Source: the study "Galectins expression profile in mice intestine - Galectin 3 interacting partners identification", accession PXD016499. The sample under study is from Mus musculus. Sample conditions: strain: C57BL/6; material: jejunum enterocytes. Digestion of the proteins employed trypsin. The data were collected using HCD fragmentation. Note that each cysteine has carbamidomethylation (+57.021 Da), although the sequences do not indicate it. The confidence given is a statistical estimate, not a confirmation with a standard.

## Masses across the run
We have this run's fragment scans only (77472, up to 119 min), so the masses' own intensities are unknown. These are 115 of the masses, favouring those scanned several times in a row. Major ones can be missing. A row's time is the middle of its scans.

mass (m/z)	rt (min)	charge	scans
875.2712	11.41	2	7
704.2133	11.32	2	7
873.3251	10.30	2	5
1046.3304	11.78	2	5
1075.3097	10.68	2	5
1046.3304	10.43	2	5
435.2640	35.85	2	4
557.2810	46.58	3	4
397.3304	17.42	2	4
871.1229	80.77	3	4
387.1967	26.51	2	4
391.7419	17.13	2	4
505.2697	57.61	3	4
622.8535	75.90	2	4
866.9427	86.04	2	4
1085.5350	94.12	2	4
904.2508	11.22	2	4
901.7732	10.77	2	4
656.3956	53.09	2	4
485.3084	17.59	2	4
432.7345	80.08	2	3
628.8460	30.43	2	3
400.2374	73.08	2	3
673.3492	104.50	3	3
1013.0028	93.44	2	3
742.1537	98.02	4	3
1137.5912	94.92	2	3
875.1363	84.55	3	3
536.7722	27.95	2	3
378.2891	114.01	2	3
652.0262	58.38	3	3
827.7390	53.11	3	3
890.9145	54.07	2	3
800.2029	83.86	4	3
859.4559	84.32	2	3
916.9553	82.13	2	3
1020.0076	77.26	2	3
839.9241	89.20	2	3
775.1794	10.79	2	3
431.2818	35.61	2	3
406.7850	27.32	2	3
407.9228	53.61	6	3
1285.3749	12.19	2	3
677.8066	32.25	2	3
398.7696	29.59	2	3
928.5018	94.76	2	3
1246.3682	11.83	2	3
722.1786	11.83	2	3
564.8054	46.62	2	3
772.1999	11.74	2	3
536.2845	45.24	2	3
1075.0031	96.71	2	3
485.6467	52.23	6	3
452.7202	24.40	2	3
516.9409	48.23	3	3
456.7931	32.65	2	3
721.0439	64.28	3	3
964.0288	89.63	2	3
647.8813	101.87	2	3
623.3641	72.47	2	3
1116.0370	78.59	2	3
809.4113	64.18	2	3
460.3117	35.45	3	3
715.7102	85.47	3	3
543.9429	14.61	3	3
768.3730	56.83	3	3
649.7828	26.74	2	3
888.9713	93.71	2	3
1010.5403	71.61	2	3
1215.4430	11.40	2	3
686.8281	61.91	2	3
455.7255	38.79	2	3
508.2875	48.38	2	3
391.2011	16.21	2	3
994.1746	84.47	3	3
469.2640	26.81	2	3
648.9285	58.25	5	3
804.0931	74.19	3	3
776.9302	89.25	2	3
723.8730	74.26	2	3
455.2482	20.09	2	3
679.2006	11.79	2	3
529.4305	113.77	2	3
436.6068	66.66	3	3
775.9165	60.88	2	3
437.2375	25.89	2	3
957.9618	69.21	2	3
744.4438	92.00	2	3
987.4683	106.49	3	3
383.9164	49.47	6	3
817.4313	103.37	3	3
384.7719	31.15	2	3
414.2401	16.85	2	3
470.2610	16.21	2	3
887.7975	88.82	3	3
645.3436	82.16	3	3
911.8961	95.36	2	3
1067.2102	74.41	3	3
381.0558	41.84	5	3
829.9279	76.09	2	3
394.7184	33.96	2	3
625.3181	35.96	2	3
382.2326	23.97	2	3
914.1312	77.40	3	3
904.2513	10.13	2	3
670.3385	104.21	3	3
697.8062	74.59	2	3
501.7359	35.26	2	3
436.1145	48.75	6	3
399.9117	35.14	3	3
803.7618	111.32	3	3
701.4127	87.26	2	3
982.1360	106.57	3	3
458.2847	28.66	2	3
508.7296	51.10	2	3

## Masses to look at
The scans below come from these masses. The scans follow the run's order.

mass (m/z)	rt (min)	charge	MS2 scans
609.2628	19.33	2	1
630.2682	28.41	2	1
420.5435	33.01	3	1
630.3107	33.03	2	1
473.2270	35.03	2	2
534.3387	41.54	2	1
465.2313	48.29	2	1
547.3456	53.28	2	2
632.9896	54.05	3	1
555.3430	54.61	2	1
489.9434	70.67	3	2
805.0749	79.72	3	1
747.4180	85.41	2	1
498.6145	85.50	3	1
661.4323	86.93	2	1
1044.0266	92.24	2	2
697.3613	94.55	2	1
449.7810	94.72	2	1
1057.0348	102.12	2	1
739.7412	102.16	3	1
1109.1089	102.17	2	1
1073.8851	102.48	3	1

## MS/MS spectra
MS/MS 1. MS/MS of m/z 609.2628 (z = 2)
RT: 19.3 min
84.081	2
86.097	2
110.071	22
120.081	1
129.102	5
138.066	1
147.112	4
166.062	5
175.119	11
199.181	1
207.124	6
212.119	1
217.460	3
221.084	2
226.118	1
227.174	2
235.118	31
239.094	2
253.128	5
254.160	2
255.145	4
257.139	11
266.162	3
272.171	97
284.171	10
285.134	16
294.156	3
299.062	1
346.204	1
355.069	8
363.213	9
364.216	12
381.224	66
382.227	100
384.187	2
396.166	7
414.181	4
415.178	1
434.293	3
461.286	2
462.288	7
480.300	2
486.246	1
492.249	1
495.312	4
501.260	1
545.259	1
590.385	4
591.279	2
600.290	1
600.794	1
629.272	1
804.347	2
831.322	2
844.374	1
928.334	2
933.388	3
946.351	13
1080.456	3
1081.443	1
Ranked matches:
1. HFESQSDDPR - 99%
Ions assigned:
84.081	2 "?"
86.097	2 "?"
110.071	22 "imm H"
120.081	1 "imm F"
129.102	5 "?"
138.066	1 "?"
147.112	4 "?"
166.062	5 "?"
175.119	11 "y1"
199.181	1 "?"
207.124	6 "?"
212.119	1 "?"
217.460	3 "?"
221.084	2 "?"
226.118	1 "?"
227.174	2 "?"
235.118	31 "?"
239.094	2 "?"
253.128	5 "?"
254.160	2 "y2-H2O"
255.145	4 "y2-NH3"
257.139	11 "a2"
266.162	3 "?"
272.171	97 "y2"
284.171	10 "?"
285.134	16 "b2"
294.156	3 "?"
299.062	1 "?"
346.204	1 "?"
355.069	8 "?"
363.213	9 "?"
364.216	12 "?"
381.224	66 "?"
382.227	100 "?"
384.187	2 "?"
396.166	7 "b3-H2O"
414.181	4 "b3"
415.178	1 "?"
434.293	3 "?"
461.286	2 "?"
462.288	7 "?"
480.300	2 "?"
486.246	1 "?"
492.249	1 "?"
495.312	4 "?"
501.260	1 "?"
545.259	1 "?"
590.385	4 "?"
591.279	2 "?"
600.290	1 "?"
600.794	1 "?"
629.272	1 "b5"
804.347	2 "y7"
831.322	2 "b7"
844.374	1 "?"
928.334	2 "b8-H2O"
933.388	3 "y8"
946.351	13 "b8"
1080.456	3 "y9"
1081.443	1 "?"

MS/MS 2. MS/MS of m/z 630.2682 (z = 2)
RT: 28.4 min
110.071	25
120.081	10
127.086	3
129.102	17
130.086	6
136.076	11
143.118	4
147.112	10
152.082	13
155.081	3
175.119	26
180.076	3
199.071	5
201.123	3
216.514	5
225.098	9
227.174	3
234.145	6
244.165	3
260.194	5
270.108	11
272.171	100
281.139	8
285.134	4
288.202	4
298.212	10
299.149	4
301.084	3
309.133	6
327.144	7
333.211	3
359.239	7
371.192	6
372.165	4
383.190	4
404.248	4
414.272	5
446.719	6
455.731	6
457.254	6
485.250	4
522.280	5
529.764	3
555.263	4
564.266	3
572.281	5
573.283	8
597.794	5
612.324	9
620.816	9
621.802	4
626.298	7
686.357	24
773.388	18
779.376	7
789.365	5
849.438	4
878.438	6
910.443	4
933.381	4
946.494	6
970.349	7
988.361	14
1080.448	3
Ranked matches:
1. (+42.01)-HFESQSDDPR - 30%
2. other - 70%
Ions assigned:
110.071	25 "imm H"
120.081	10 "imm F"
127.086	3 "?"
129.102	17 "?"
130.086	6 "?"
136.076	11 "?"
143.118	4 "?"
147.112	10 "?"
152.082	13 "a1"
155.081	3 "?"
175.119	26 "y1"
180.076	3 "b1"
199.071	5 "?"
201.123	3 "?"
216.514	5 "?"
225.098	9 "?"
227.174	3 "?"
234.145	6 "?"
244.165	3 "?"
260.194	5 "?"
270.108	11 "?"
272.171	100 "y2"
281.139	8 "?"
285.134	4 "?"
288.202	4 "?"
298.212	10 "?"
299.149	4 "a2"
301.084	3 "?"
309.133	6 "b2-H2O"
327.144	7 "b2"
333.211	3 "?"
359.239	7 "?"
371.192	6 "?"
372.165	4 "?"
383.190	4 "?"
404.248	4 "?"
414.272	5 "?"
446.719	6 "?"
455.731	6 "?"
457.254	6 "?"
485.250	4 "?"
522.280	5 "?"
529.764	3 "?"
555.263	4 "?"
564.266	3 "?"
572.281	5 "?"
573.283	8 "?"
597.794	5 "?"
612.324	9 "?"
620.816	9 "?"
621.802	4 "?"
626.298	7 "?"
686.357	24 "?"
773.388	18 "?"
779.376	7 "?"
789.365	5 "?"
849.438	4 "?"
878.438	6 "?"
910.443	4 "?"
933.381	4 "y8"
946.494	6 "?"
970.349	7 "b8-H2O"
988.361	14 "b8"
1080.448	3 "y9"

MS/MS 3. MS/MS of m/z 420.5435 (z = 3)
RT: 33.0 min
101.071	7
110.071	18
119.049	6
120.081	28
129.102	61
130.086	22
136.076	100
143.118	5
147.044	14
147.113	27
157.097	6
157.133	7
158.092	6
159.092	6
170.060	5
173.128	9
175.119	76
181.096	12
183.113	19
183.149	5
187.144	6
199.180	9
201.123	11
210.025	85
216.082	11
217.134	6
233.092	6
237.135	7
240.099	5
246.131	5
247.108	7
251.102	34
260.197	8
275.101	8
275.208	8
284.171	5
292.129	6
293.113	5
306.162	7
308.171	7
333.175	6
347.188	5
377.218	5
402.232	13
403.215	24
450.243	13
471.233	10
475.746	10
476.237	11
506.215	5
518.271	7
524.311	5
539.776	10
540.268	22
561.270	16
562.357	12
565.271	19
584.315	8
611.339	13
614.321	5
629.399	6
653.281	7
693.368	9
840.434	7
Ranked matches:
1. YQQFKDFQR - 99%
Ions assigned:
101.071	7 "imm Q"
110.071	18 "?"
119.049	6 "?"
120.081	28 "imm F"
129.102	61 "?"
130.086	22 "?"
136.076	100 "imm Y"
143.118	5 "?"
147.044	14 "?"
147.113	27 "?"
157.097	6 "?"
157.133	7 "?"
158.092	6 "y1-NH3"
159.092	6 "?"
170.060	5 "?"
173.128	9 "?"
175.119	76 "y1"
181.096	12 "?"
183.113	19 "?"
183.149	5 "?"
187.144	6 "?"
199.180	9 "?"
201.123	11 "?"
210.025	85 "?"
216.082	11 "?"
217.134	6 "?"
233.092	6 "?"
237.135	7 "?"
240.099	5 "?"
246.131	5 "?"
247.108	7 "?"
251.102	34 "?"
260.197	8 "?"
275.101	8 "b2-NH3"
275.208	8 "?"
284.171	5 "?"
292.129	6 "b2"
293.113	5 "?"
306.162	7 "?"
308.171	7 "?"
333.175	6 "?"
347.188	5 "y5^2"
377.218	5 "?"
402.232	13 "?"
403.215	24 "?"
450.243	13 "y3"
471.233	10 "?"
475.746	10 "y7-H2O^2"
476.237	11 "y7-NH3^2"
506.215	5 "?"
518.271	7 "?"
524.311	5 "?"
539.776	10 "y8-H2O^2"
540.268	22 "y8-NH3^2"
561.270	16 "?"
562.357	12 "?"
565.271	19 "y4"
584.315	8 "?"
611.339	13 "?"
614.321	5 "?"
629.399	6 "?"
653.281	7 "?"
693.368	9 "y5"
840.434	7 "y6"
Probably co-isolated: VHAYIISSLKK (3+), giving y1 147.11; b2 237.14; y2 275.21; b3 308.17; b4 471.23; y5 562.36; b5 584.32

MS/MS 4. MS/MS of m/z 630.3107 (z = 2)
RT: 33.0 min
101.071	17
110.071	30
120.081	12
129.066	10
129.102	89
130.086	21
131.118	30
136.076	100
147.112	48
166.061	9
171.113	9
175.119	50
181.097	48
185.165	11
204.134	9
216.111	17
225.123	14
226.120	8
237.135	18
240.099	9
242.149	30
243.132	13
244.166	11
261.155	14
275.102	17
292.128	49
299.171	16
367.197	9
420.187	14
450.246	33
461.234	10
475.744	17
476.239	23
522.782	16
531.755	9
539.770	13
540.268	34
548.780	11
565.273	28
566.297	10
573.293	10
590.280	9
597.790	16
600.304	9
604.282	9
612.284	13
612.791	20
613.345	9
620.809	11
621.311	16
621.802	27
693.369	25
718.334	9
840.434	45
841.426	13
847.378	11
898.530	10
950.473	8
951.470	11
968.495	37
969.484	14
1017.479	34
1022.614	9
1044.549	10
The same neutral mass as scan 3, at another charge and at about the same time. Recurring here: that scan's b2, y1, y3, y4, y5 and y6.
Ranked matches:
1. YQQFKDFQR - 99%
Ions assigned:
101.071	17 "imm Q"
110.071	30 "?"
120.081	12 "imm F"
129.066	10 "?"
129.102	89 "?"
130.086	21 "?"
131.118	30 "?"
136.076	100 "imm Y"
147.112	48 "?"
166.061	9 "?"
171.113	9 "?"
175.119	50 "y1"
181.097	48 "?"
185.165	11 "?"
204.134	9 "?"
216.111	17 "?"
225.123	14 "?"
226.120	8 "?"
237.135	18 "?"
240.099	9 "?"
242.149	30 "?"
243.132	13 "?"
244.166	11 "?"
261.155	14 "?"
275.102	17 "b2-NH3"
292.128	49 "b2"
299.171	16 "?"
367.197	9 "?"
420.187	14 "b3"
450.246	33 "y3"
461.234	10 "?"
475.744	17 "y7-H2O^2"
476.239	23 "y7-NH3^2"
522.782	16 "?"
531.755	9 "?"
539.770	13 "y8-H2O^2"
540.268	34 "y8-NH3^2"
548.780	11 "y8^2"
565.273	28 "y4"
566.297	10 "?"
573.293	10 "?"
590.280	9 "?"
597.790	16 "?"
600.304	9 "?"
604.282	9 "?"
612.284	13 "?"
612.791	20 "?"
613.345	9 "?"
620.809	11 "?"
621.311	16 "precursor-H2O^2"
621.802	27 "precursor-NH3^2"
693.369	25 "y5"
718.334	9 "?"
840.434	45 "y6"
841.426	13 "?"
847.378	11 "?"
898.530	10 "?"
950.473	8 "?"
951.470	11 "y7-NH3"
968.495	37 "y7"
969.484	14 "?"
1017.479	34 "?"
1022.614	9 "?"
1044.549	10 "?"

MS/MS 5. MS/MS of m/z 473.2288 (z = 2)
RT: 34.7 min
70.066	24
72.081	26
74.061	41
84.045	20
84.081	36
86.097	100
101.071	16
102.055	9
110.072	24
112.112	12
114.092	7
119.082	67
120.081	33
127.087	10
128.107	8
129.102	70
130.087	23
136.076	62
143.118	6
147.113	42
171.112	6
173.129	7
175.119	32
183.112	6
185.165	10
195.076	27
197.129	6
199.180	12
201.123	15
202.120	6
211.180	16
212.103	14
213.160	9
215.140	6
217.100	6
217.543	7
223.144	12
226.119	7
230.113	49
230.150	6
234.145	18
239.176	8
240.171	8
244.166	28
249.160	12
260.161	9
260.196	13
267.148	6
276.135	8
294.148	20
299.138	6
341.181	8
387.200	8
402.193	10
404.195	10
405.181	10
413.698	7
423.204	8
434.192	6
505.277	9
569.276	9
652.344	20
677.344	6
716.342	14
Ranked matches:
1. TQFFQM(+15.99)K - 99%
Ions assigned:
70.066	24 "?"
72.081	26 "?"
74.061	41 "a1"
84.045	20 "imm Q-NH3"
84.081	36 "imm K-NH3"
86.097	100 "?"
101.071	16 "imm Q"
102.055	9 "?"
110.072	24 "?"
112.112	12 "?"
114.092	7 "?"
119.082	67 "?"
120.081	33 "imm F"
127.087	10 "?"
128.107	8 "?"
129.102	70 "y1-H2O"
130.087	23 "y1-NH3"
136.076	62 "?"
143.118	6 "?"
147.113	42 "y1"
171.112	6 "?"
173.129	7 "?"
175.119	32 "?"
183.112	6 "?"
185.165	10 "?"
195.076	27 "?"
197.129	6 "?"
199.180	12 "?"
201.123	15 "?"
202.120	6 "a2"
211.180	16 "?"
212.103	14 "b2-H2O"
213.160	9 "?"
215.140	6 "?"
217.100	6 "?"
217.543	7 "?"
223.144	12 "?"
226.119	7 "?"
230.113	49 "b2"
230.150	6 "y2-CH4SO"
234.145	18 "?"
239.176	8 "?"
240.171	8 "?"
244.166	28 "?"
249.160	12 "?"
260.161	9 "?"
260.196	13 "?"
267.148	6 "?"
276.135	8 "y2-H2O"
294.148	20 "y2"
299.138	6 "?"
341.181	8 "?"
387.200	8 "?"
402.193	10 "?"
404.195	10 "y3-H2O"
405.181	10 "y3-NH3"
413.698	7 "?"
423.204	8 "int QFF"
434.192	6 "?"
505.277	9 "y4-CH4SO"
569.276	9 "y4"
652.344	20 "y5-CH4SO"
677.344	6 "?"
716.342	14 "y5"

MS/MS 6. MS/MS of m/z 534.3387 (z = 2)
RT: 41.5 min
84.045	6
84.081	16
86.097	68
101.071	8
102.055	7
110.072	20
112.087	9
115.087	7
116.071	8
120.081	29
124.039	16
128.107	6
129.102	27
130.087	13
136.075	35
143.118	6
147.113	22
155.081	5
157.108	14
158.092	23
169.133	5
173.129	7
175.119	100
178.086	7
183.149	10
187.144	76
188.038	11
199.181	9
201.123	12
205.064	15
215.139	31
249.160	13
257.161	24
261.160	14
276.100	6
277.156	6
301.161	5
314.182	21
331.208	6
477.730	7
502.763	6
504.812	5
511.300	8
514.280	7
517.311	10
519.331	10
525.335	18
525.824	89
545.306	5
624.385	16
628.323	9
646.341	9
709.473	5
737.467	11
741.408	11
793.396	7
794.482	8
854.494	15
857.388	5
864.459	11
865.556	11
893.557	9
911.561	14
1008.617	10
Ranked matches:
1. RGSPLLIGVR - 99%
Ions assigned:
84.045	6 "?"
84.081	16 "?"
86.097	68 "imm L/I"
101.071	8 "?"
102.055	7 "?"
110.072	20 "?"
112.087	9 "imm R-NH3"
115.087	7 "?"
116.071	8 "?"
120.081	29 "?"
124.039	16 "?"
128.107	6 "?"
129.102	27 "?"
130.087	13 "?"
136.075	35 "?"
143.118	6 "?"
147.113	22 "?"
155.081	5 "?"
157.108	14 "y1-H2O"
158.092	23 "y1-NH3"
169.133	5 "?"
173.129	7 "?"
175.119	100 "y1"
178.086	7 "?"
183.149	10 "?"
187.144	76 "?"
188.038	11 "?"
199.181	9 "?"
201.123	12 "?"
205.064	15 "?"
215.139	31 "?"
249.160	13 "?"
257.161	24 "y2-NH3"
261.160	14 "?"
276.100	6 "?"
277.156	6 "?"
301.161	5 "b3"
314.182	21 "y3-NH3"
331.208	6 "y3"
477.730	7 "?"
502.763	6 "?"
504.812	5 "?"
511.300	8 "b5"
514.280	7 "?"
517.311	10 "?"
519.331	10 "?"
525.335	18 "precursor-H2O^2"
525.824	89 "precursor-NH3^2"
545.306	5 "?"
624.385	16 "b6"
628.323	9 "?"
646.341	9 "?"
709.473	5 "a7"
737.467	11 "b7"
741.408	11 "?"
793.396	7 "?"
794.482	8 "b8"
854.494	15 "?"
857.388	5 "?"
864.459	11 "?"
865.556	11 "a9"
893.557	9 "b9"
911.561	14 "y9"
1008.617	10 "?"
Probably co-isolated: TLLLNHMVK (2+), giving y1 147.11; b2 215.14; y4 514.28; y5 628.32; y6 741.41; y7 854.49

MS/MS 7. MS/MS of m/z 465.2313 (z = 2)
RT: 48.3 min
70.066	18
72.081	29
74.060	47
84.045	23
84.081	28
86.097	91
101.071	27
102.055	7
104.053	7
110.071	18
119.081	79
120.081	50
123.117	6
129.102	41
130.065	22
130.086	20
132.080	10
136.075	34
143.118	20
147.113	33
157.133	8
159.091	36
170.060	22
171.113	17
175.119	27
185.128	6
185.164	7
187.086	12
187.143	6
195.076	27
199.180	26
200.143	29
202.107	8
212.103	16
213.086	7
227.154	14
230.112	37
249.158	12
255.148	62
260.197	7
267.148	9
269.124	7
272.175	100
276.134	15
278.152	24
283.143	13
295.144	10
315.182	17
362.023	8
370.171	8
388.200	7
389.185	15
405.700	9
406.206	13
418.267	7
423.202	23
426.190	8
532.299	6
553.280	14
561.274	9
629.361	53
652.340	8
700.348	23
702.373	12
Against scan 5, this peptide measures about 16.00 Da lighter. Shared peaks include scan 5's b2 and y1. Moved by the same mass: that scan's y2 to 278.15, y4 to 553.28, y5 to 700.35.
Ranked matches:
1. TQFFQMK - 99%
Ions assigned:
70.066	18 "?"
72.081	29 "?"
74.060	47 "a1"
84.045	23 "imm Q-NH3"
84.081	28 "imm K-NH3"
86.097	91 "?"
101.071	27 "imm Q"
102.055	7 "?"
104.053	7 "imm M"
110.071	18 "?"
119.081	79 "?"
120.081	50 "imm F"
123.117	6 "?"
129.102	41 "y1-H2O"
130.065	22 "?"
130.086	20 "y1-NH3"
132.080	10 "?"
136.075	34 "?"
143.118	20 "?"
147.113	33 "y1"
157.133	8 "?"
159.091	36 "?"
170.060	22 "?"
171.113	17 "?"
175.119	27 "?"
185.128	6 "?"
185.164	7 "?"
187.086	12 "?"
187.143	6 "?"
195.076	27 "?"
199.180	26 "?"
200.143	29 "?"
202.107	8 "?"
212.103	16 "b2-H2O"
213.086	7 "b2-NH3"
227.154	14 "?"
230.112	37 "b2"
249.158	12 "?"
255.148	62 "?"
260.197	7 "?"
267.148	9 "?"
269.124	7 "?"
272.175	100 "?"
276.134	15 "?"
278.152	24 "y2"
283.143	13 "?"
295.144	10 "?"
315.182	17 "?"
362.023	8 "?"
370.171	8 "?"
388.200	7 "y3-H2O"
389.185	15 "y3-NH3"
405.700	9 "?"
406.206	13 "y3"
418.267	7 "?"
423.202	23 "int QFF"
426.190	8 "?"
532.299	6 "?"
553.280	14 "y4"
561.274	9 "?"
629.361	53 "?"
652.340	8 "?"
700.348	23 "y5"
702.373	12 "?"

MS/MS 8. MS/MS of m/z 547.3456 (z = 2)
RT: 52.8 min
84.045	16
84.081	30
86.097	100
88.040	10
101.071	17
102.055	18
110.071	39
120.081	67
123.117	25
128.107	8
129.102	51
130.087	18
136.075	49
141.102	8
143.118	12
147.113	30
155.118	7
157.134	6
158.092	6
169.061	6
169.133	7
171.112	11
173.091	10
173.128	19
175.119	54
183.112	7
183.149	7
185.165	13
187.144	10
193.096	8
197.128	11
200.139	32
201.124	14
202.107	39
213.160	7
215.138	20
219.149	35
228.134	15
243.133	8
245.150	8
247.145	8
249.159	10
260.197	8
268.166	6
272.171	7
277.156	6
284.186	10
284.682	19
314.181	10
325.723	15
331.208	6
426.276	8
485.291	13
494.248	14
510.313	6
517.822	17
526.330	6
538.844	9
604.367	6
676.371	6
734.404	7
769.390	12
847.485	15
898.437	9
Ranked matches: unassigned

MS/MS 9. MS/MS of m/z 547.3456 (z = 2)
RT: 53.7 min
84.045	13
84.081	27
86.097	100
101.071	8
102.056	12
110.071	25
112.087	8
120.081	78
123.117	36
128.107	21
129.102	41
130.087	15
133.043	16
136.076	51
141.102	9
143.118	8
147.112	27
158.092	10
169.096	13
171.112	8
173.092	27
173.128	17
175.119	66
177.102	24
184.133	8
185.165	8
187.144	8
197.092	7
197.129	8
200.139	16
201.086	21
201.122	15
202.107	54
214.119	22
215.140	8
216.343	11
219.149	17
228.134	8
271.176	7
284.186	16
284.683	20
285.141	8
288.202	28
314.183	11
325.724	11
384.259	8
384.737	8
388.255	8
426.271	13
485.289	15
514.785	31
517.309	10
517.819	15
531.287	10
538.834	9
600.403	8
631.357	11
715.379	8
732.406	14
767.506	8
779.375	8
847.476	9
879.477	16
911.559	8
Ranked matches:
1. (+26.02)-RGSPLLIGVR - 30%
2. other - 70%
Ions assigned:
84.045	13 "?"
84.081	27 "?"
86.097	100 "imm L/I"
101.071	8 "?"
102.056	12 "?"
110.071	25 "?"
112.087	8 "imm R-NH3"
120.081	78 "?"
123.117	36 "?"
128.107	21 "?"
129.102	41 "?"
130.087	15 "?"
133.043	16 "?"
136.076	51 "?"
141.102	9 "?"
143.118	8 "?"
147.112	27 "?"
158.092	10 "y1-NH3"
169.096	13 "?"
171.112	8 "?"
173.092	27 "?"
173.128	17 "?"
175.119	66 "y1"
177.102	24 "?"
184.133	8 "?"
185.165	8 "?"
187.144	8 "?"
197.092	7 "?"
197.129	8 "?"
200.139	16 "?"
201.086	21 "?"
201.122	15 "?"
202.107	54 "?"
214.119	22 "?"
215.140	8 "?"
216.343	11 "?"
219.149	17 "?"
228.134	8 "?"
271.176	7 "?"
284.186	16 "?"
284.683	20 "?"
285.141	8 "?"
288.202	28 "?"
314.183	11 "y3-NH3"
325.724	11 "?"
384.259	8 "y7^2"
384.737	8 "?"
388.255	8 "?"
426.271	13 "?"
485.289	15 "?"
514.785	31 "?"
517.309	10 "?"
517.819	15 "?"
531.287	10 "?"
538.834	9 "precursor-NH3^2"
600.403	8 "?"
631.357	11 "?"
715.379	8 "?"
732.406	14 "?"
767.506	8 "y7"
779.375	8 "?"
847.476	9 "?"
879.477	16 "?"
911.559	8 "y9"

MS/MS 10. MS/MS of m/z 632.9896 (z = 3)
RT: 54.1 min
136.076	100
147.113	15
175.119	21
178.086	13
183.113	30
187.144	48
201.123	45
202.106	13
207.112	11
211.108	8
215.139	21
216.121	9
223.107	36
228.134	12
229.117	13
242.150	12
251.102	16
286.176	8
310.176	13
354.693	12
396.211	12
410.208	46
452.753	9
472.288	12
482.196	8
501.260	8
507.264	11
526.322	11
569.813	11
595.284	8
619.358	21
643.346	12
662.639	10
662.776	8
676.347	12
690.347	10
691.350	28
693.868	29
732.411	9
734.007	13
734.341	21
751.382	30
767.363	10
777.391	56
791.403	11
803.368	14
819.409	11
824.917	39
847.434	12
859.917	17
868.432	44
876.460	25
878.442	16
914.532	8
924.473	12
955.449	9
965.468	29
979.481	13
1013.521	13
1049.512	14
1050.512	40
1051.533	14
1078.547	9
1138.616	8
Ranked matches:
1. (+26.02)-IEREHQISSGDFPSLR - 55%
2. other - 45%
Ions assigned:
136.076	100 "?"
147.113	15 "?"
175.119	21 "y1"
178.086	13 "?"
183.113	30 "?"
187.144	48 "?"
201.123	45 "?"
202.106	13 "?"
207.112	11 "?"
211.108	8 "?"
215.139	21 "?"
216.121	9 "?"
223.107	36 "?"
228.134	12 "y4-NH3^2"
229.117	13 "?"
242.150	12 "?"
251.102	16 "?"
286.176	8 "?"
310.176	13 "?"
354.693	12 "?"
396.211	12 "y7^2"
410.208	46 "b6^2"
452.753	9 "?"
472.288	12 "y4"
482.196	8 "?"
501.260	8 "b8-H2O^2"
507.264	11 "?"
526.322	11 "?"
569.813	11 "?"
595.284	8 "?"
619.358	21 "y5"
643.346	12 "?"
662.639	10 "?"
662.776	8 "?"
676.347	12 "?"
690.347	10 "?"
691.350	28 "b5"
693.868	29 "?"
732.411	9 "?"
734.007	13 "?"
734.341	21 "?"
751.382	30 "?"
767.363	10 "?"
777.391	56 "?"
791.403	11 "y7"
803.368	14 "?"
819.409	11 "b6"
824.917	39 "?"
847.434	12 "?"
859.917	17 "?"
868.432	44 "?"
876.460	25 "?"
878.442	16 "y8"
914.532	8 "?"
924.473	12 "?"
955.449	9 "?"
965.468	29 "y9"
979.481	13 "?"
1013.521	13 "?"
1049.512	14 "?"
1050.512	40 "?"
1051.533	14 "?"
1078.547	9 "y10"
1138.616	8 "?"

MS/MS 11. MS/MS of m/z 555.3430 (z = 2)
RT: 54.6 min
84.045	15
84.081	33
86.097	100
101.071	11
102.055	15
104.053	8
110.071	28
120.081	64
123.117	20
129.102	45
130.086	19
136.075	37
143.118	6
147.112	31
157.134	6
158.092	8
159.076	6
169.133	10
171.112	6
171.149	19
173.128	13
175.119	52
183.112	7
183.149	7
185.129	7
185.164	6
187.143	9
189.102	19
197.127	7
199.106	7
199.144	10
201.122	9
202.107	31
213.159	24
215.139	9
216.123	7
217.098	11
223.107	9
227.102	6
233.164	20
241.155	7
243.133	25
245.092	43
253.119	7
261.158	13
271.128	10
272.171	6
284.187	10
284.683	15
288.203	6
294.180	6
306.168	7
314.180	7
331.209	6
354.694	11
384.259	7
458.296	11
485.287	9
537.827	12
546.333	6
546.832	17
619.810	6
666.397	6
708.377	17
Ranked matches:
1. (+42.01)-RGSPLLIGVR - 30%
2. other - 70%
Ions assigned:
84.045	15 "?"
84.081	33 "?"
86.097	100 "imm L/I"
101.071	11 "?"
102.055	15 "?"
104.053	8 "?"
110.071	28 "?"
120.081	64 "?"
123.117	20 "?"
129.102	45 "?"
130.086	19 "?"
136.075	37 "?"
143.118	6 "?"
147.112	31 "?"
157.134	6 "?"
158.092	8 "y1-NH3"
159.076	6 "?"
169.133	10 "?"
171.112	6 "?"
171.149	19 "?"
173.128	13 "?"
175.119	52 "y1"
183.112	7 "?"
183.149	7 "?"
185.129	7 "?"
185.164	6 "?"
187.143	9 "?"
189.102	19 "?"
197.127	7 "?"
199.106	7 "?"
199.144	10 "?"
201.122	9 "?"
202.107	31 "?"
213.159	24 "?"
215.139	9 "?"
216.123	7 "?"
217.098	11 "?"
223.107	9 "?"
227.102	6 "?"
233.164	20 "?"
241.155	7 "?"
243.133	25 "?"
245.092	43 "?"
253.119	7 "?"
261.158	13 "?"
271.128	10 "?"
272.171	6 "?"
284.187	10 "?"
284.683	15 "?"
288.203	6 "?"
294.180	6 "?"
306.168	7 "?"
314.180	7 "y3-NH3"
331.209	6 "y3"
354.694	11 "?"
384.259	7 "y7^2"
458.296	11 "?"
485.287	9 "?"
537.827	12 "?"
546.333	6 "precursor-H2O^2"
546.832	17 "precursor-NH3^2"
619.810	6 "?"
666.397	6 "b6"
708.377	17 "?"

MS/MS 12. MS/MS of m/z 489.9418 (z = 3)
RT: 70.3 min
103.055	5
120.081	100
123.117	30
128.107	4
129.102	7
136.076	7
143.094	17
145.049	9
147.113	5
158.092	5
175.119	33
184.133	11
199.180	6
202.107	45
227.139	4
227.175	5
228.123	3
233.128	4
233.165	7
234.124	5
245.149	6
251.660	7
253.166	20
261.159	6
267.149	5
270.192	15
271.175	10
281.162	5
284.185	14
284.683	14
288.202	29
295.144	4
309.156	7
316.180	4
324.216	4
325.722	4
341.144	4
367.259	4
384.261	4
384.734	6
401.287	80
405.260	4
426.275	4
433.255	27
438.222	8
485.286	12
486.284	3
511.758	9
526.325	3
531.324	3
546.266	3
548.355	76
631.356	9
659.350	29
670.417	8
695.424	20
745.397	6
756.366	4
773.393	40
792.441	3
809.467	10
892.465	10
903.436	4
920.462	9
Ranked matches:
1. IRYPENFFLLR - 99%
Ions assigned:
103.055	5 "?"
120.081	100 "imm F"
123.117	30 "?"
128.107	4 "?"
129.102	7 "?"
136.076	7 "imm Y"
143.094	17 "?"
145.049	9 "?"
147.113	5 "?"
158.092	5 "y1-NH3"
175.119	33 "y1"
184.133	11 "?"
199.180	6 "int LL-CO"
202.107	45 "?"
227.139	4 "?"
227.175	5 "int LL"
228.123	3 "?"
233.128	4 "?"
233.165	7 "int FL-CO"
234.124	5 "?"
245.149	6 "?"
251.660	7 "?"
253.166	20 "b2-NH3"
261.159	6 "int FL"
267.149	5 "int FF-CO"
270.192	15 "b2"
271.175	10 "y2-NH3"
281.162	5 "?"
284.185	14 "?"
284.683	14 "?"
288.202	29 "y2"
295.144	4 "int FF"
309.156	7 "?"
316.180	4 "?"
324.216	4 "?"
325.722	4 "?"
341.144	4 "int PEN"
367.259	4 "?"
384.261	4 "y3-NH3"
384.734	6 "?"
401.287	80 "y3"
405.260	4 "a3"
426.275	4 "?"
433.255	27 "b3"
438.222	8 "?"
485.286	12 "?"
486.284	3 "?"
511.758	9 "?"
526.325	3 "?"
531.324	3 "y4-NH3"
546.266	3 "int RYPE"
548.355	76 "y4"
631.356	9 "a5"
659.350	29 "b5"
670.417	8 "?"
695.424	20 "y5"
745.397	6 "a6"
756.366	4 "b6-NH3"
773.393	40 "b6"
792.441	3 "y6-NH3"
809.467	10 "y6"
892.465	10 "a7"
903.436	4 "b7-NH3"
920.462	9 "b7"

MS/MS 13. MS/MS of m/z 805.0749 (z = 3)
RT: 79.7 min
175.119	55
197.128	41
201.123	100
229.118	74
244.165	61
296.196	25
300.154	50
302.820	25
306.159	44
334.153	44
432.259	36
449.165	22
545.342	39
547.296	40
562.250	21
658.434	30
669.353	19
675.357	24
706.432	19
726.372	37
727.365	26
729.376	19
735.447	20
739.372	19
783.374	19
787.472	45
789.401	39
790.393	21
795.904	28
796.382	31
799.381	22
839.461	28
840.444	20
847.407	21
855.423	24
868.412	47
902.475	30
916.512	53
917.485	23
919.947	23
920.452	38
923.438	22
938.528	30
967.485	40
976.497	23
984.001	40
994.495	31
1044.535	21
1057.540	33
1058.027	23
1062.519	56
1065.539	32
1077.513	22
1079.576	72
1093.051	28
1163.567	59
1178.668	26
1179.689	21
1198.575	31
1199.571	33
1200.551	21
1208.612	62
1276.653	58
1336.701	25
Ranked matches:
1. DLAFKENQMKEYEELLASVR - 99%
Ions assigned:
175.119	55 "y1"
197.128	41 "?"
201.123	100 "a2"
229.118	74 "b2"
244.165	61 "?"
296.196	25 "?"
300.154	50 "b3"
302.820	25 "?"
306.159	44 "?"
334.153	44 "?"
432.259	36 "y4"
449.165	22 "?"
545.342	39 "y5"
547.296	40 "?"
562.250	21 "?"
658.434	30 "y6"
669.353	19 "?"
675.357	24 "?"
706.432	19 "?"
726.372	37 "?"
727.365	26 "?"
729.376	19 "?"
735.447	20 "?"
739.372	19 "?"
783.374	19 "?"
787.472	45 "y7"
789.401	39 "y13-H2O^2"
790.393	21 "?"
795.904	28 "?"
796.382	31 "?"
799.381	22 "?"
839.461	28 "?"
840.444	20 "?"
847.407	21 "?"
855.423	24 "y14^2"
868.412	47 "?"
902.475	30 "?"
916.512	53 "y8"
917.485	23 "?"
919.947	23 "y15^2"
920.452	38 "y15^2 isotope"
923.438	22 "?"
938.528	30 "?"
967.485	40 "?"
976.497	23 "?"
984.001	40 "y16^2"
994.495	31 "?"
1044.535	21 "?"
1057.540	33 "y17^2"
1058.027	23 "?"
1062.519	56 "?"
1065.539	32 "?"
1077.513	22 "b9"
1079.576	72 "y9"
1093.051	28 "y18^2"
1163.567	59 "?"
1178.668	26 "?"
1179.689	21 "?"
1198.575	31 "?"
1199.571	33 "?"
1200.551	21 "?"
1208.612	62 "y10"
1276.653	58 "?"
1336.701	25 "y11"

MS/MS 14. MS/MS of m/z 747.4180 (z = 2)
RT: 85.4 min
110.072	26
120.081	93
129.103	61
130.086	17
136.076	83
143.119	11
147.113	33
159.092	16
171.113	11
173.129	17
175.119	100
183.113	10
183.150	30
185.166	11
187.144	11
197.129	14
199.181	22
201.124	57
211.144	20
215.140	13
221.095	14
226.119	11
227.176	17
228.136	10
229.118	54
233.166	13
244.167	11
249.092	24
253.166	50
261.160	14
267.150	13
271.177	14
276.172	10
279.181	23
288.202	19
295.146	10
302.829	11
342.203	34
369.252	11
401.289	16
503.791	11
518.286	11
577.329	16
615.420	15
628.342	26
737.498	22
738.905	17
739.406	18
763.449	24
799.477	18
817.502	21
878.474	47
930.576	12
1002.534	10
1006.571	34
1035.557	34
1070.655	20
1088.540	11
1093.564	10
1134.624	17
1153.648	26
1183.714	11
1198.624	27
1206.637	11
Against scan 12, this peptide measures about 26.02 Da heavier. Shared peaks include that scan's y1, y2 and y3.
Ranked matches:
1. (+26.02)-IRYPENFFLLR - 80%
2. other - 20%
Ions assigned:
110.072	26 "?"
120.081	93 "imm F"
129.103	61 "?"
130.086	17 "?"
136.076	83 "imm Y"
143.119	11 "?"
147.113	33 "?"
159.092	16 "?"
171.113	11 "?"
173.129	17 "?"
175.119	100 "y1"
183.113	10 "?"
183.150	30 "?"
185.166	11 "?"
187.144	11 "?"
197.129	14 "?"
199.181	22 "?"
201.124	57 "?"
211.144	20 "?"
215.140	13 "?"
221.095	14 "?"
226.119	11 "?"
227.176	17 "?"
228.136	10 "?"
229.118	54 "?"
233.166	13 "?"
244.167	11 "?"
249.092	24 "?"
253.166	50 "?"
261.160	14 "?"
267.150	13 "?"
271.177	14 "y2-NH3"
276.172	10 "?"
279.181	23 "b2-NH3"
288.202	19 "y2"
295.146	10 "?"
302.829	11 "?"
342.203	34 "?"
369.252	11 "?"
401.289	16 "y3"
503.791	11 "?"
518.286	11 "y8^2"
577.329	16 "?"
615.420	15 "?"
628.342	26 "?"
737.498	22 "?"
738.905	17 "precursor-NH3^2"
739.406	18 "precursor-NH3^2 isotope"
763.449	24 "?"
799.477	18 "?"
817.502	21 "?"
878.474	47 "?"
930.576	12 "?"
1002.534	10 "?"
1006.571	34 "?"
1035.557	34 "y8"
1070.655	20 "?"
1088.540	11 "?"
1093.564	10 "b8"
1134.624	17 "?"
1153.648	26 "?"
1183.714	11 "?"
1198.624	27 "y9"
1206.637	11 "b9"

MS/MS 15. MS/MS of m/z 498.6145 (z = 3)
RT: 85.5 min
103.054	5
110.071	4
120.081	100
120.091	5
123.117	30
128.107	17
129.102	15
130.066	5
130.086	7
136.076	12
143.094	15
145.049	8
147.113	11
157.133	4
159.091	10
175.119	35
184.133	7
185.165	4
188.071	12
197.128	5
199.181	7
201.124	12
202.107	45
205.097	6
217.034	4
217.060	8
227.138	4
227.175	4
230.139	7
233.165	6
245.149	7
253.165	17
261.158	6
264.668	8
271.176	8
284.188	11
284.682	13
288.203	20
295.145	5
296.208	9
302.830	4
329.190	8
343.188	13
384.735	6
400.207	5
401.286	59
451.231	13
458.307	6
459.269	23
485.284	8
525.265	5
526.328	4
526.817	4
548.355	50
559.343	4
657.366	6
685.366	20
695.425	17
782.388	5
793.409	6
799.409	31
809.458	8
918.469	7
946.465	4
Against scan 12, this peptide measures about 26.02 Da heavier. Shared peaks include that scan's y1, y2, y3, y4 and y5. Moved by the same mass: that scan's b2 to 296.21, b3 to 459.27, b5 to 685.37, b6 to 799.41.
Ranked matches:
1. (+26.02)-IRYPENFFLLR - 75%
2. other - 25%
Ions assigned:
103.054	5 "?"
110.071	4 "?"
120.081	100 "imm F"
120.091	5 "?"
123.117	30 "?"
128.107	17 "?"
129.102	15 "?"
130.066	5 "?"
130.086	7 "?"
136.076	12 "imm Y"
143.094	15 "?"
145.049	8 "?"
147.113	11 "?"
157.133	4 "?"
159.091	10 "?"
175.119	35 "y1"
184.133	7 "?"
185.165	4 "?"
188.071	12 "?"
197.128	5 "?"
199.181	7 "int LL-CO"
201.124	12 "?"
202.107	45 "?"
205.097	6 "?"
217.034	4 "?"
217.060	8 "?"
227.138	4 "?"
227.175	4 "int LL"
230.139	7 "b3^2"
233.165	6 "int FL-CO"
245.149	7 "?"
253.165	17 "?"
261.158	6 "int FL"
264.668	8 "?"
271.176	8 "y2-NH3"
284.188	11 "?"
284.682	13 "?"
288.203	20 "y2"
295.145	5 "int FF"
296.208	9 "b2"
302.830	4 "?"
329.190	8 "?"
343.188	13 "b5^2"
384.735	6 "?"
400.207	5 "b6^2"
401.286	59 "y3"
451.231	13 "?"
458.307	6 "?"
459.269	23 "b3"
485.284	8 "?"
525.265	5 "?"
526.328	4 "?"
526.817	4 "?"
548.355	50 "y4"
559.343	4 "?"
657.366	6 "a5"
685.366	20 "b5"
695.425	17 "y5"
782.388	5 "b6-NH3"
793.409	6 "?"
799.409	31 "b6"
809.458	8 "?"
918.469	7 "?"
946.465	4 "?"

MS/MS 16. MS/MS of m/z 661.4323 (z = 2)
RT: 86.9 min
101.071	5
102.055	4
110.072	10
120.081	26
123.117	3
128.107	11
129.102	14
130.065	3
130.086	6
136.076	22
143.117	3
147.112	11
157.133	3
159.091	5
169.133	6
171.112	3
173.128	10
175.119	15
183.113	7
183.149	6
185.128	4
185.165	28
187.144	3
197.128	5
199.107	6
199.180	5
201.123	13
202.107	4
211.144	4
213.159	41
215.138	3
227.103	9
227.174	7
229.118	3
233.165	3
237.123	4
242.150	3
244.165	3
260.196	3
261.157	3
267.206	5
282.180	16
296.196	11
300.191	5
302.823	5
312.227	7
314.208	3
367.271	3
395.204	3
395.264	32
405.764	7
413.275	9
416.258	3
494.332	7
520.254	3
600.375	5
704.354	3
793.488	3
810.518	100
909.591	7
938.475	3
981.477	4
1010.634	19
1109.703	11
Ranked matches:
1. VLVTVPLAILQR - 99%
Ions assigned:
101.071	5 "imm Q"
102.055	4 "?"
110.072	10 "?"
120.081	26 "?"
123.117	3 "?"
128.107	11 "?"
129.102	14 "?"
130.065	3 "?"
130.086	6 "?"
136.076	22 "?"
143.117	3 "?"
147.112	11 "?"
157.133	3 "int LA-CO"
159.091	5 "?"
169.133	6 "int VP-CO"
171.112	3 "?"
173.128	10 "int VT-CO"
175.119	15 "y1"
183.113	7 "int VT-H2O"
183.149	6 "int PL-CO"
185.128	4 "int LA"
185.165	28 "a2"
187.144	3 "?"
197.128	5 "int VP"
199.107	6 "?"
199.180	5 "int IL-CO"
201.123	13 "int VT"
202.107	4 "?"
211.144	4 "int PL"
213.159	41 "b2"
215.138	3 "?"
227.103	9 "?"
227.174	7 "int IL"
229.118	3 "?"
233.165	3 "?"
237.123	4 "?"
242.150	3 "int LQ"
244.165	3 "?"
260.196	3 "?"
261.157	3 "?"
267.206	5 "?"
282.180	16 "int PLA"
296.196	11 "int LVT-H2O"
300.191	5 "int VTV"
302.823	5 "?"
312.227	7 "b3"
314.208	3 "int LVT"
367.271	3 "?"
395.204	3 "?"
395.264	32 "b4-H2O"
405.764	7 "y7^2"
413.275	9 "b4"
416.258	3 "y3"
494.332	7 "b5-H2O"
520.254	3 "?"
600.375	5 "?"
704.354	3 "?"
793.488	3 "y7-NH3"
810.518	100 "y7"
909.591	7 "y8"
938.475	3 "?"
981.477	4 "?"
1010.634	19 "y9"
1109.703	11 "y10"

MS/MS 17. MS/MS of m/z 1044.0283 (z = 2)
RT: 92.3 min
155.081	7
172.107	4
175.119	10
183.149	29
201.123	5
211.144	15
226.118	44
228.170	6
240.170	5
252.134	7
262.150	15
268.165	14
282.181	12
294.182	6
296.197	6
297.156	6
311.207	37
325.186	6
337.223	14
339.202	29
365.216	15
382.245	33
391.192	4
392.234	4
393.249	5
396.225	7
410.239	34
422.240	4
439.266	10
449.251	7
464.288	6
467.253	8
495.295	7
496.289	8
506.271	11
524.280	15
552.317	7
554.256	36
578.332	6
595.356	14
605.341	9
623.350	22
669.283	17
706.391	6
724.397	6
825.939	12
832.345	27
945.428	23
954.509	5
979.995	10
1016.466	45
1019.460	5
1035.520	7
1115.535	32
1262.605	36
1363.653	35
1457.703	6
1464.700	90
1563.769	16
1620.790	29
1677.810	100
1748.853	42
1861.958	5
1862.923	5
Ranked matches:
1. AGPLAGGVTTFVALYDYESR - 99%
Ions assigned:
155.081	7 "int GP"
172.107	4 "?"
175.119	10 "y1"
183.149	29 "int PL-CO"
201.123	5 "int VT"
211.144	15 "int PL"
226.118	44 "b3"
228.170	6 "?"
240.170	5 "?"
252.134	7 "?"
262.150	15 "y2"
268.165	14 "int GPL"
282.181	12 "int PLA"
294.182	6 "?"
296.197	6 "?"
297.156	6 "?"
311.207	37 "a4"
325.186	6 "?"
337.223	14 "?"
339.202	29 "b4"
365.216	15 "?"
382.245	33 "a5"
391.192	4 "y3"
392.234	4 "?"
393.249	5 "?"
396.225	7 "int PLAGG"
410.239	34 "b5"
422.240	4 "?"
439.266	10 "?"
449.251	7 "b6-H2O"
464.288	6 "?"
467.253	8 "?"
495.295	7 "int PLAGGV"
496.289	8 "a7"
506.271	11 "b7-H2O"
524.280	15 "b7"
552.317	7 "?"
554.256	36 "y4"
578.332	6 "?"
595.356	14 "a8"
605.341	9 "b8-H2O"
623.350	22 "b8"
669.283	17 "y5"
706.391	6 "b9-H2O"
724.397	6 "b9"
825.939	12 "?"
832.345	27 "y6"
945.428	23 "y7"
954.509	5 "b11-H2O"
979.995	10 "y18^2"
1016.466	45 "y8"
1019.460	5 "?"
1035.520	7 "precursor-NH3^2"
1115.535	32 "y9"
1262.605	36 "y10"
1363.653	35 "y11"
1457.703	6 "?"
1464.700	90 "y12"
1563.769	16 "y13"
1620.790	29 "y14"
1677.810	100 "y15"
1748.853	42 "y16"
1861.958	5 "?"
1862.923	5 "?"

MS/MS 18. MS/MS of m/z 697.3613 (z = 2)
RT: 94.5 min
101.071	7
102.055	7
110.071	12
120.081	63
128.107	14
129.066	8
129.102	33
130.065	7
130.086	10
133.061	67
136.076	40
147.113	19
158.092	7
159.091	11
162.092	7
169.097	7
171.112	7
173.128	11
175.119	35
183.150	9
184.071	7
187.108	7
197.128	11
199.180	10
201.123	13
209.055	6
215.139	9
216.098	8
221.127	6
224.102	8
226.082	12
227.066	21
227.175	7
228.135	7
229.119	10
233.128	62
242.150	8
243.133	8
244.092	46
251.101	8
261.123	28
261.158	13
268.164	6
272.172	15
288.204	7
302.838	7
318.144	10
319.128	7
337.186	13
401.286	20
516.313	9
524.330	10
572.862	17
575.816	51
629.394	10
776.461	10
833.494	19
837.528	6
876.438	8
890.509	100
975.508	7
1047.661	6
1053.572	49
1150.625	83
Ranked matches:
1. DQPYGGFLDILR - 99%
Ions assigned:
101.071	7 "imm Q"
102.055	7 "?"
110.071	12 "?"
120.081	63 "imm F"
128.107	14 "?"
129.066	8 "?"
129.102	33 "?"
130.065	7 "?"
130.086	10 "?"
133.061	67 "?"
136.076	40 "imm Y"
147.113	19 "?"
158.092	7 "y1-NH3"
159.091	11 "?"
162.092	7 "?"
169.097	7 "?"
171.112	7 "?"
173.128	11 "?"
175.119	35 "y1"
183.150	9 "?"
184.071	7 "?"
187.108	7 "?"
197.128	11 "?"
199.180	10 "int IL-CO"
201.123	13 "int LD-CO"
209.055	6 "?"
215.139	9 "?"
216.098	8 "a2"
221.127	6 "?"
224.102	8 "?"
226.082	12 "b2-H2O"
227.066	21 "b2-NH3"
227.175	7 "int IL"
228.135	7 "?"
229.119	10 "int LD"
233.128	62 "int PY-CO"
242.150	8 "?"
243.133	8 "?"
244.092	46 "b2"
251.101	8 "?"
261.123	28 "int PY"
261.158	13 "int FL"
268.164	6 "?"
272.172	15 "?"
288.204	7 "y2"
302.838	7 "?"
318.144	10 "int PYG"
319.128	7 "?"
337.186	13 "?"
401.286	20 "y3"
516.313	9 "y4"
524.330	10 "?"
572.862	17 "?"
575.816	51 "y10^2"
629.394	10 "y5"
776.461	10 "y6"
833.494	19 "y7"
837.528	6 "?"
876.438	8 "?"
890.509	100 "y8"
975.508	7 "?"
1047.661	6 "?"
1053.572	49 "y9"
1150.625	83 "y10"

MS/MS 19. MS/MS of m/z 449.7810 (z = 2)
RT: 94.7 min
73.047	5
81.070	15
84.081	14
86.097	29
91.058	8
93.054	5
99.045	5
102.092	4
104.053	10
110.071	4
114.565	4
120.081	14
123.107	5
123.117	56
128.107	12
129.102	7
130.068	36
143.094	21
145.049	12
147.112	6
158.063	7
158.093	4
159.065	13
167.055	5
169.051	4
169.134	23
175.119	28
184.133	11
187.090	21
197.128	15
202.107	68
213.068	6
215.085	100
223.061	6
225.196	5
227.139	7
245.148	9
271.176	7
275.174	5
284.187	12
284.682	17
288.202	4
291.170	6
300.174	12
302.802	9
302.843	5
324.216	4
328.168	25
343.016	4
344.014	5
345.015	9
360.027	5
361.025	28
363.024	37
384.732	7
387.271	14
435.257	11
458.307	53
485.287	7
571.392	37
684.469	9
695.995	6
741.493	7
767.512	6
Ranked matches:
1. (+26.02)-MGLLAVLR - 85%
2. other - 15%
Ions assigned:
73.047	5 "?"
81.070	15 "?"
84.081	14 "?"
86.097	29 "imm L/I"
91.058	8 "?"
93.054	5 "?"
99.045	5 "?"
102.092	4 "?"
104.053	10 "imm M"
110.071	4 "?"
114.565	4 "?"
120.081	14 "?"
123.107	5 "?"
123.117	56 "?"
128.107	12 "?"
129.102	7 "?"
130.068	36 "a1"
143.094	21 "?"
145.049	12 "?"
147.112	6 "?"
158.063	7 "b1"
158.093	4 "y1-NH3"
159.065	13 "?"
167.055	5 "?"
169.051	4 "?"
169.134	23 "?"
175.119	28 "y1"
184.133	11 "?"
187.090	21 "a2"
197.128	15 "?"
202.107	68 "?"
213.068	6 "?"
215.085	100 "b2"
223.061	6 "?"
225.196	5 "?"
227.139	7 "?"
245.148	9 "?"
271.176	7 "y2-NH3"
275.174	5 "?"
284.187	12 "?"
284.682	17 "?"
288.202	4 "y2"
291.170	6 "?"
300.174	12 "a3"
302.802	9 "?"
302.843	5 "?"
324.216	4 "?"
328.168	25 "b3"
343.016	4 "?"
344.014	5 "?"
345.015	9 "?"
360.027	5 "?"
361.025	28 "?"
363.024	37 "?"
384.732	7 "?"
387.271	14 "y3"
435.257	11 "?"
458.307	53 "y4"
485.287	7 "?"
571.392	37 "y5"
684.469	9 "y6"
695.995	6 "?"
741.493	7 "y7"
767.512	6 "?"

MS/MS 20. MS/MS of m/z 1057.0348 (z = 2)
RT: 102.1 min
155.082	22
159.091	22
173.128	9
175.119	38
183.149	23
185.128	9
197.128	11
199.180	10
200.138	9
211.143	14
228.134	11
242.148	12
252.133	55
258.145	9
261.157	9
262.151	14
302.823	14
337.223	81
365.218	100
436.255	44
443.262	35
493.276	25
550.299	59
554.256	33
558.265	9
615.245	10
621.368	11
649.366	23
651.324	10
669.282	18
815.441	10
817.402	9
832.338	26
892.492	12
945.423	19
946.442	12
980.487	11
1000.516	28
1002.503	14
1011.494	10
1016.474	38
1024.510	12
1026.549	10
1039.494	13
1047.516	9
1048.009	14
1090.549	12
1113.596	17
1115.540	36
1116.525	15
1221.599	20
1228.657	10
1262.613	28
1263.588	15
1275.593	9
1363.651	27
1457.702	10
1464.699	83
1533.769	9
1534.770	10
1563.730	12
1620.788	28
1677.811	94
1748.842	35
Compared with scan 17, the neutral mass is about 26.01 Da heavier. The peaks in common include that scan's y8, y9, y10, y11, y12, y14, y15 and y16. Moved by the same mass: scan 17's b3 to 252.13, b4 to 365.22, b5 to 436.26, b7 to 550.30, b8 to 649.37.
Ranked matches:
1. (+26.02)-AGPLAGGVTTFVALYDYESR - 90%
Ions assigned:
155.082	22 "b2"
159.091	22 "?"
173.128	9 "?"
175.119	38 "y1"
183.149	23 "int PL-CO"
185.128	9 "int LA"
197.128	11 "?"
199.180	10 "?"
200.138	9 "?"
211.143	14 "int PL"
228.134	11 "?"
242.148	12 "int LAG"
252.133	55 "b3"
258.145	9 "int GVT"
261.157	9 "?"
262.151	14 "y2"
302.823	14 "?"
337.223	81 "a4"
365.218	100 "b4"
436.255	44 "b5"
443.262	35 "?"
493.276	25 "b6"
550.299	59 "b7"
554.256	33 "y4"
558.265	9 "?"
615.245	10 "?"
621.368	11 "a8"
649.366	23 "b8"
651.324	10 "?"
669.282	18 "y5"
815.441	10 "?"
817.402	9 "?"
832.338	26 "?"
892.492	12 "?"
945.423	19 "y7"
946.442	12 "?"
980.487	11 "?"
1000.516	28 "?"
1002.503	14 "?"
1011.494	10 "?"
1016.474	38 "y8"
1024.510	12 "?"
1026.549	10 "?"
1039.494	13 "?"
1047.516	9 "?"
1048.009	14 "?"
1090.549	12 "?"
1113.596	17 "?"
1115.540	36 "y9"
1116.525	15 "?"
1221.599	20 "?"
1228.657	10 "?"
1262.613	28 "y10"
1263.588	15 "?"
1275.593	9 "?"
1363.651	27 "y11"
1457.702	10 "?"
1464.699	83 "y12"
1533.769	9 "?"
1534.770	10 "?"
1563.730	12 "?"
1620.788	28 "y14"
1677.811	94 "y15"
1748.842	35 "y16"

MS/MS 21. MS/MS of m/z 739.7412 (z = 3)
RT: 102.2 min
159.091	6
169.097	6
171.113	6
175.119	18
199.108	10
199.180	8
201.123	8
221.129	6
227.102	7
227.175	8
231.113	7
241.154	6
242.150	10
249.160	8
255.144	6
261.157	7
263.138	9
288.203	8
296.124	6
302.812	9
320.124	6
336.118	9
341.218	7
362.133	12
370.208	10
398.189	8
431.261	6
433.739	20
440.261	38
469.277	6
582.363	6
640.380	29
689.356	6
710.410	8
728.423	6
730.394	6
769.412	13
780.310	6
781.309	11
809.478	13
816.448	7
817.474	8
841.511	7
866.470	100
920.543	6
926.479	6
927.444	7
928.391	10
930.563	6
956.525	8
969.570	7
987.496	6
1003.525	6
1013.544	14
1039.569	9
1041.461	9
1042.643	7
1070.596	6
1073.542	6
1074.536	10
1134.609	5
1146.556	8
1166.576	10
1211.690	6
Ranked matches:
1. VLQQLQVFTFFPESLPAPR - 99%
Ions assigned:
159.091	6 "?"
169.097	6 "int PA"
171.113	6 "?"
175.119	18 "y1"
199.108	10 "int PE-CO"
199.180	8 "?"
201.123	8 "int SL"
221.129	6 "?"
227.102	7 "int PE"
227.175	8 "?"
231.113	7 "?"
241.154	6 "?"
242.150	10 "int LQ"
249.160	8 "?"
255.144	6 "y2-NH3"
261.157	7 "?"
263.138	9 "?"
288.203	8 "?"
296.124	6 "?"
302.812	9 "?"
320.124	6 "?"
336.118	9 "?"
341.218	7 "b3"
362.133	12 "?"
370.208	10 "int LQQ"
398.189	8 "?"
431.261	6 "?"
433.739	20 "y8^2"
440.261	38 "y4"
469.277	6 "b4"
582.363	6 "b5"
640.380	29 "y6"
689.356	6 "?"
710.410	8 "b6"
728.423	6 "?"
730.394	6 "?"
769.412	13 "y7"
780.310	6 "?"
781.309	11 "?"
809.478	13 "b7"
816.448	7 "?"
817.474	8 "?"
841.511	7 "?"
866.470	100 "y8"
920.543	6 "?"
926.479	6 "?"
927.444	7 "?"
928.391	10 "?"
930.563	6 "?"
956.525	8 "?"
969.570	7 "?"
987.496	6 "?"
1003.525	6 "?"
1013.544	14 "y9"
1039.569	9 "?"
1041.461	9 "?"
1042.643	7 "?"
1070.596	6 "?"
1073.542	6 "?"
1074.536	10 "?"
1134.609	5 "?"
1146.556	8 "?"
1166.576	10 "?"
1211.690	6 "?"

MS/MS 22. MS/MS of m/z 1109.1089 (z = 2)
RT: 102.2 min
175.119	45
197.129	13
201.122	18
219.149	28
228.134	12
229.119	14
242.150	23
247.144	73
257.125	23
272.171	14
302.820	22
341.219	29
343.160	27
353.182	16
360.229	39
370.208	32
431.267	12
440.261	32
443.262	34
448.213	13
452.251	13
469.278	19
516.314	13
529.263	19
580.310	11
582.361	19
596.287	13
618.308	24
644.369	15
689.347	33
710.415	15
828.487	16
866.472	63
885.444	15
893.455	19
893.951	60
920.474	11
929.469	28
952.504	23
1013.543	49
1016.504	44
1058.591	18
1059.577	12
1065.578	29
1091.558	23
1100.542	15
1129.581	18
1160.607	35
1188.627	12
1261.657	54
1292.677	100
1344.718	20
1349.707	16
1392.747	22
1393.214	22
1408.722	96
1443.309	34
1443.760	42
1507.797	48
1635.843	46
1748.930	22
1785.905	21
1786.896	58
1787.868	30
Same neutral mass as scan 21, at another charge and at about the same time. The peaks in common include scan 21's b3, b4, b5, b6, y1, y4, y8 and y9.
Ranked matches:
1. VLQQLQVFTFFPESLPAPR - 99%
Ions assigned:
175.119	45 "y1"
197.129	13 "?"
201.122	18 "?"
219.149	28 "?"
228.134	12 "?"
229.119	14 "?"
242.150	23 "?"
247.144	73 "?"
257.125	23 "?"
272.171	14 "y2"
302.820	22 "?"
341.219	29 "b3"
343.160	27 "?"
353.182	16 "?"
360.229	39 "?"
370.208	32 "int LQQ"
431.267	12 "?"
440.261	32 "y4"
443.262	34 "?"
448.213	13 "?"
452.251	13 "b4-NH3"
469.278	19 "b4"
516.314	13 "?"
529.263	19 "?"
580.310	11 "?"
582.361	19 "b5"
596.287	13 "?"
618.308	24 "?"
644.369	15 "?"
689.347	33 "?"
710.415	15 "b6"
828.487	16 "?"
866.472	63 "y8"
885.444	15 "?"
893.455	19 "?"
893.951	60 "?"
920.474	11 "?"
929.469	28 "?"
952.504	23 "?"
1013.543	49 "y9"
1016.504	44 "?"
1058.591	18 "?"
1059.577	12 "y18^2"
1065.578	29 "?"
1091.558	23 "?"
1100.542	15 "?"
1129.581	18 "?"
1160.607	35 "y10"
1188.627	12 "?"
1261.657	54 "y11"
1292.677	100 "?"
1344.718	20 "?"
1349.707	16 "?"
1392.747	22 "?"
1393.214	22 "?"
1408.722	96 "y12"
1443.309	34 "?"
1443.760	42 "?"
1507.797	48 "y13"
1635.843	46 "y14"
1748.930	22 "y15"
1785.905	21 "?"
1786.896	58 "?"
1787.868	30 "?"

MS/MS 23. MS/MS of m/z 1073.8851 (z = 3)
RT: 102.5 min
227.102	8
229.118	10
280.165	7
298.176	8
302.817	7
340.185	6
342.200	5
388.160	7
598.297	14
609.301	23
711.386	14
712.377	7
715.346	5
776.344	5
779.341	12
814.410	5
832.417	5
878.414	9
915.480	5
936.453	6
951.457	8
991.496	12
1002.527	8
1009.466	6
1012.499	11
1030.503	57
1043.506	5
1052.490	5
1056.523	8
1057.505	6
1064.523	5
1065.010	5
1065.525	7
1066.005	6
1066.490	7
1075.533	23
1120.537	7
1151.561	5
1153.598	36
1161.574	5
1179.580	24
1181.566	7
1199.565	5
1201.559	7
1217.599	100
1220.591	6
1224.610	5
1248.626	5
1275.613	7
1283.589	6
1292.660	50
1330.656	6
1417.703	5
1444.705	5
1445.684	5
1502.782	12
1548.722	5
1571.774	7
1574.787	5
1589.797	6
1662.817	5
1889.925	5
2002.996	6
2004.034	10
Ranked matches:
1. DILSSNNQHGILPLSWNIPELVNM(+15.99)GQWK - 99%
Ions assigned:
227.102	8 "int PE"
229.118	10 "b2"
280.165	7 "int PLS-H2O"
298.176	8 "int PLS"
302.817	7 "?"
340.185	6 "int IPE"
342.200	5 "b3"
388.160	7 "int SWN"
598.297	14 "int PLSWN"
609.301	23 "y10^2"
711.386	14 "?"
712.377	7 "?"
715.346	5 "y6-CH4SO"
776.344	5 "?"
779.341	12 "y6"
814.410	5 "y7-CH4SO"
832.417	5 "?"
878.414	9 "y7"
915.480	5 "?"
936.453	6 "b17-H2O^2"
951.457	8 "?"
991.496	12 "y8"
1002.527	8 "?"
1009.466	6 "b9"
1012.499	11 "y17-NH3^2"
1030.503	57 "?"
1043.506	5 "?"
1052.490	5 "?"
1056.523	8 "?"
1057.505	6 "?"
1064.523	5 "?"
1065.010	5 "?"
1065.525	7 "?"
1066.005	6 "?"
1066.490	7 "b10"
1075.533	23 "?"
1120.537	7 "y9"
1151.561	5 "?"
1153.598	36 "y10-CH4SO"
1161.574	5 "b11-H2O"
1179.580	24 "b11"
1181.566	7 "?"
1199.565	5 "y10-H2O"
1201.559	7 "?"
1217.599	100 "y10"
1220.591	6 "?"
1224.610	5 "?"
1248.626	5 "?"
1275.613	7 "b12-NH3"
1283.589	6 "?"
1292.660	50 "b12"
1330.656	6 "y11"
1417.703	5 "?"
1444.705	5 "y12"
1445.684	5 "?"
1502.782	12 "b14"
1548.722	5 "?"
1571.774	7 "?"
1574.787	5 "?"
1589.797	6 "b15"
1662.817	5 "?"
1889.925	5 "b17"
2002.996	6 "b18"
2004.034	10 "?"

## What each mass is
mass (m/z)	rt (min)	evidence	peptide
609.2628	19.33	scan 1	HFESQSDDPR
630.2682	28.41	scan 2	(+42.01)-HFESQSDDPR (only a guess)
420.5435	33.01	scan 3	YQQFKDFQR
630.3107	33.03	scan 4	YQQFKDFQR
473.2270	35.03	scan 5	TQFFQM(+15.99)K
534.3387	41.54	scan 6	RGSPLLIGVR
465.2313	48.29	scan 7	TQFFQMK
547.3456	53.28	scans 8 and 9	(+26.02)-RGSPLLIGVR (only a guess)
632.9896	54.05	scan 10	(+26.02)-IEREHQISSGDFPSLR (uncertain)
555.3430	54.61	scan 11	(+42.01)-RGSPLLIGVR (only a guess)
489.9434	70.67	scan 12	IRYPENFFLLR
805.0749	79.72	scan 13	DLAFKENQMKEYEELLASVR
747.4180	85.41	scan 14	(+26.02)-IRYPENFFLLR (uncertain)
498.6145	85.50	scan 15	(+26.02)-IRYPENFFLLR (uncertain)
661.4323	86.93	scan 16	VLVTVPLAILQR
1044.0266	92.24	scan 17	AGPLAGGVTTFVALYDYESR
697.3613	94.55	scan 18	DQPYGGFLDILR
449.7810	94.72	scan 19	(+26.02)-MGLLAVLR
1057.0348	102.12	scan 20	(+26.02)-AGPLAGGVTTFVALYDYESR
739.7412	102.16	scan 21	VLQQLQVFTFFPESLPAPR
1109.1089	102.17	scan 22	VLQQLQVFTFFPESLPAPR
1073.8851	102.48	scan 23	DILSSNNQHGILPLSWNIPELVNM(+15.99)GQWK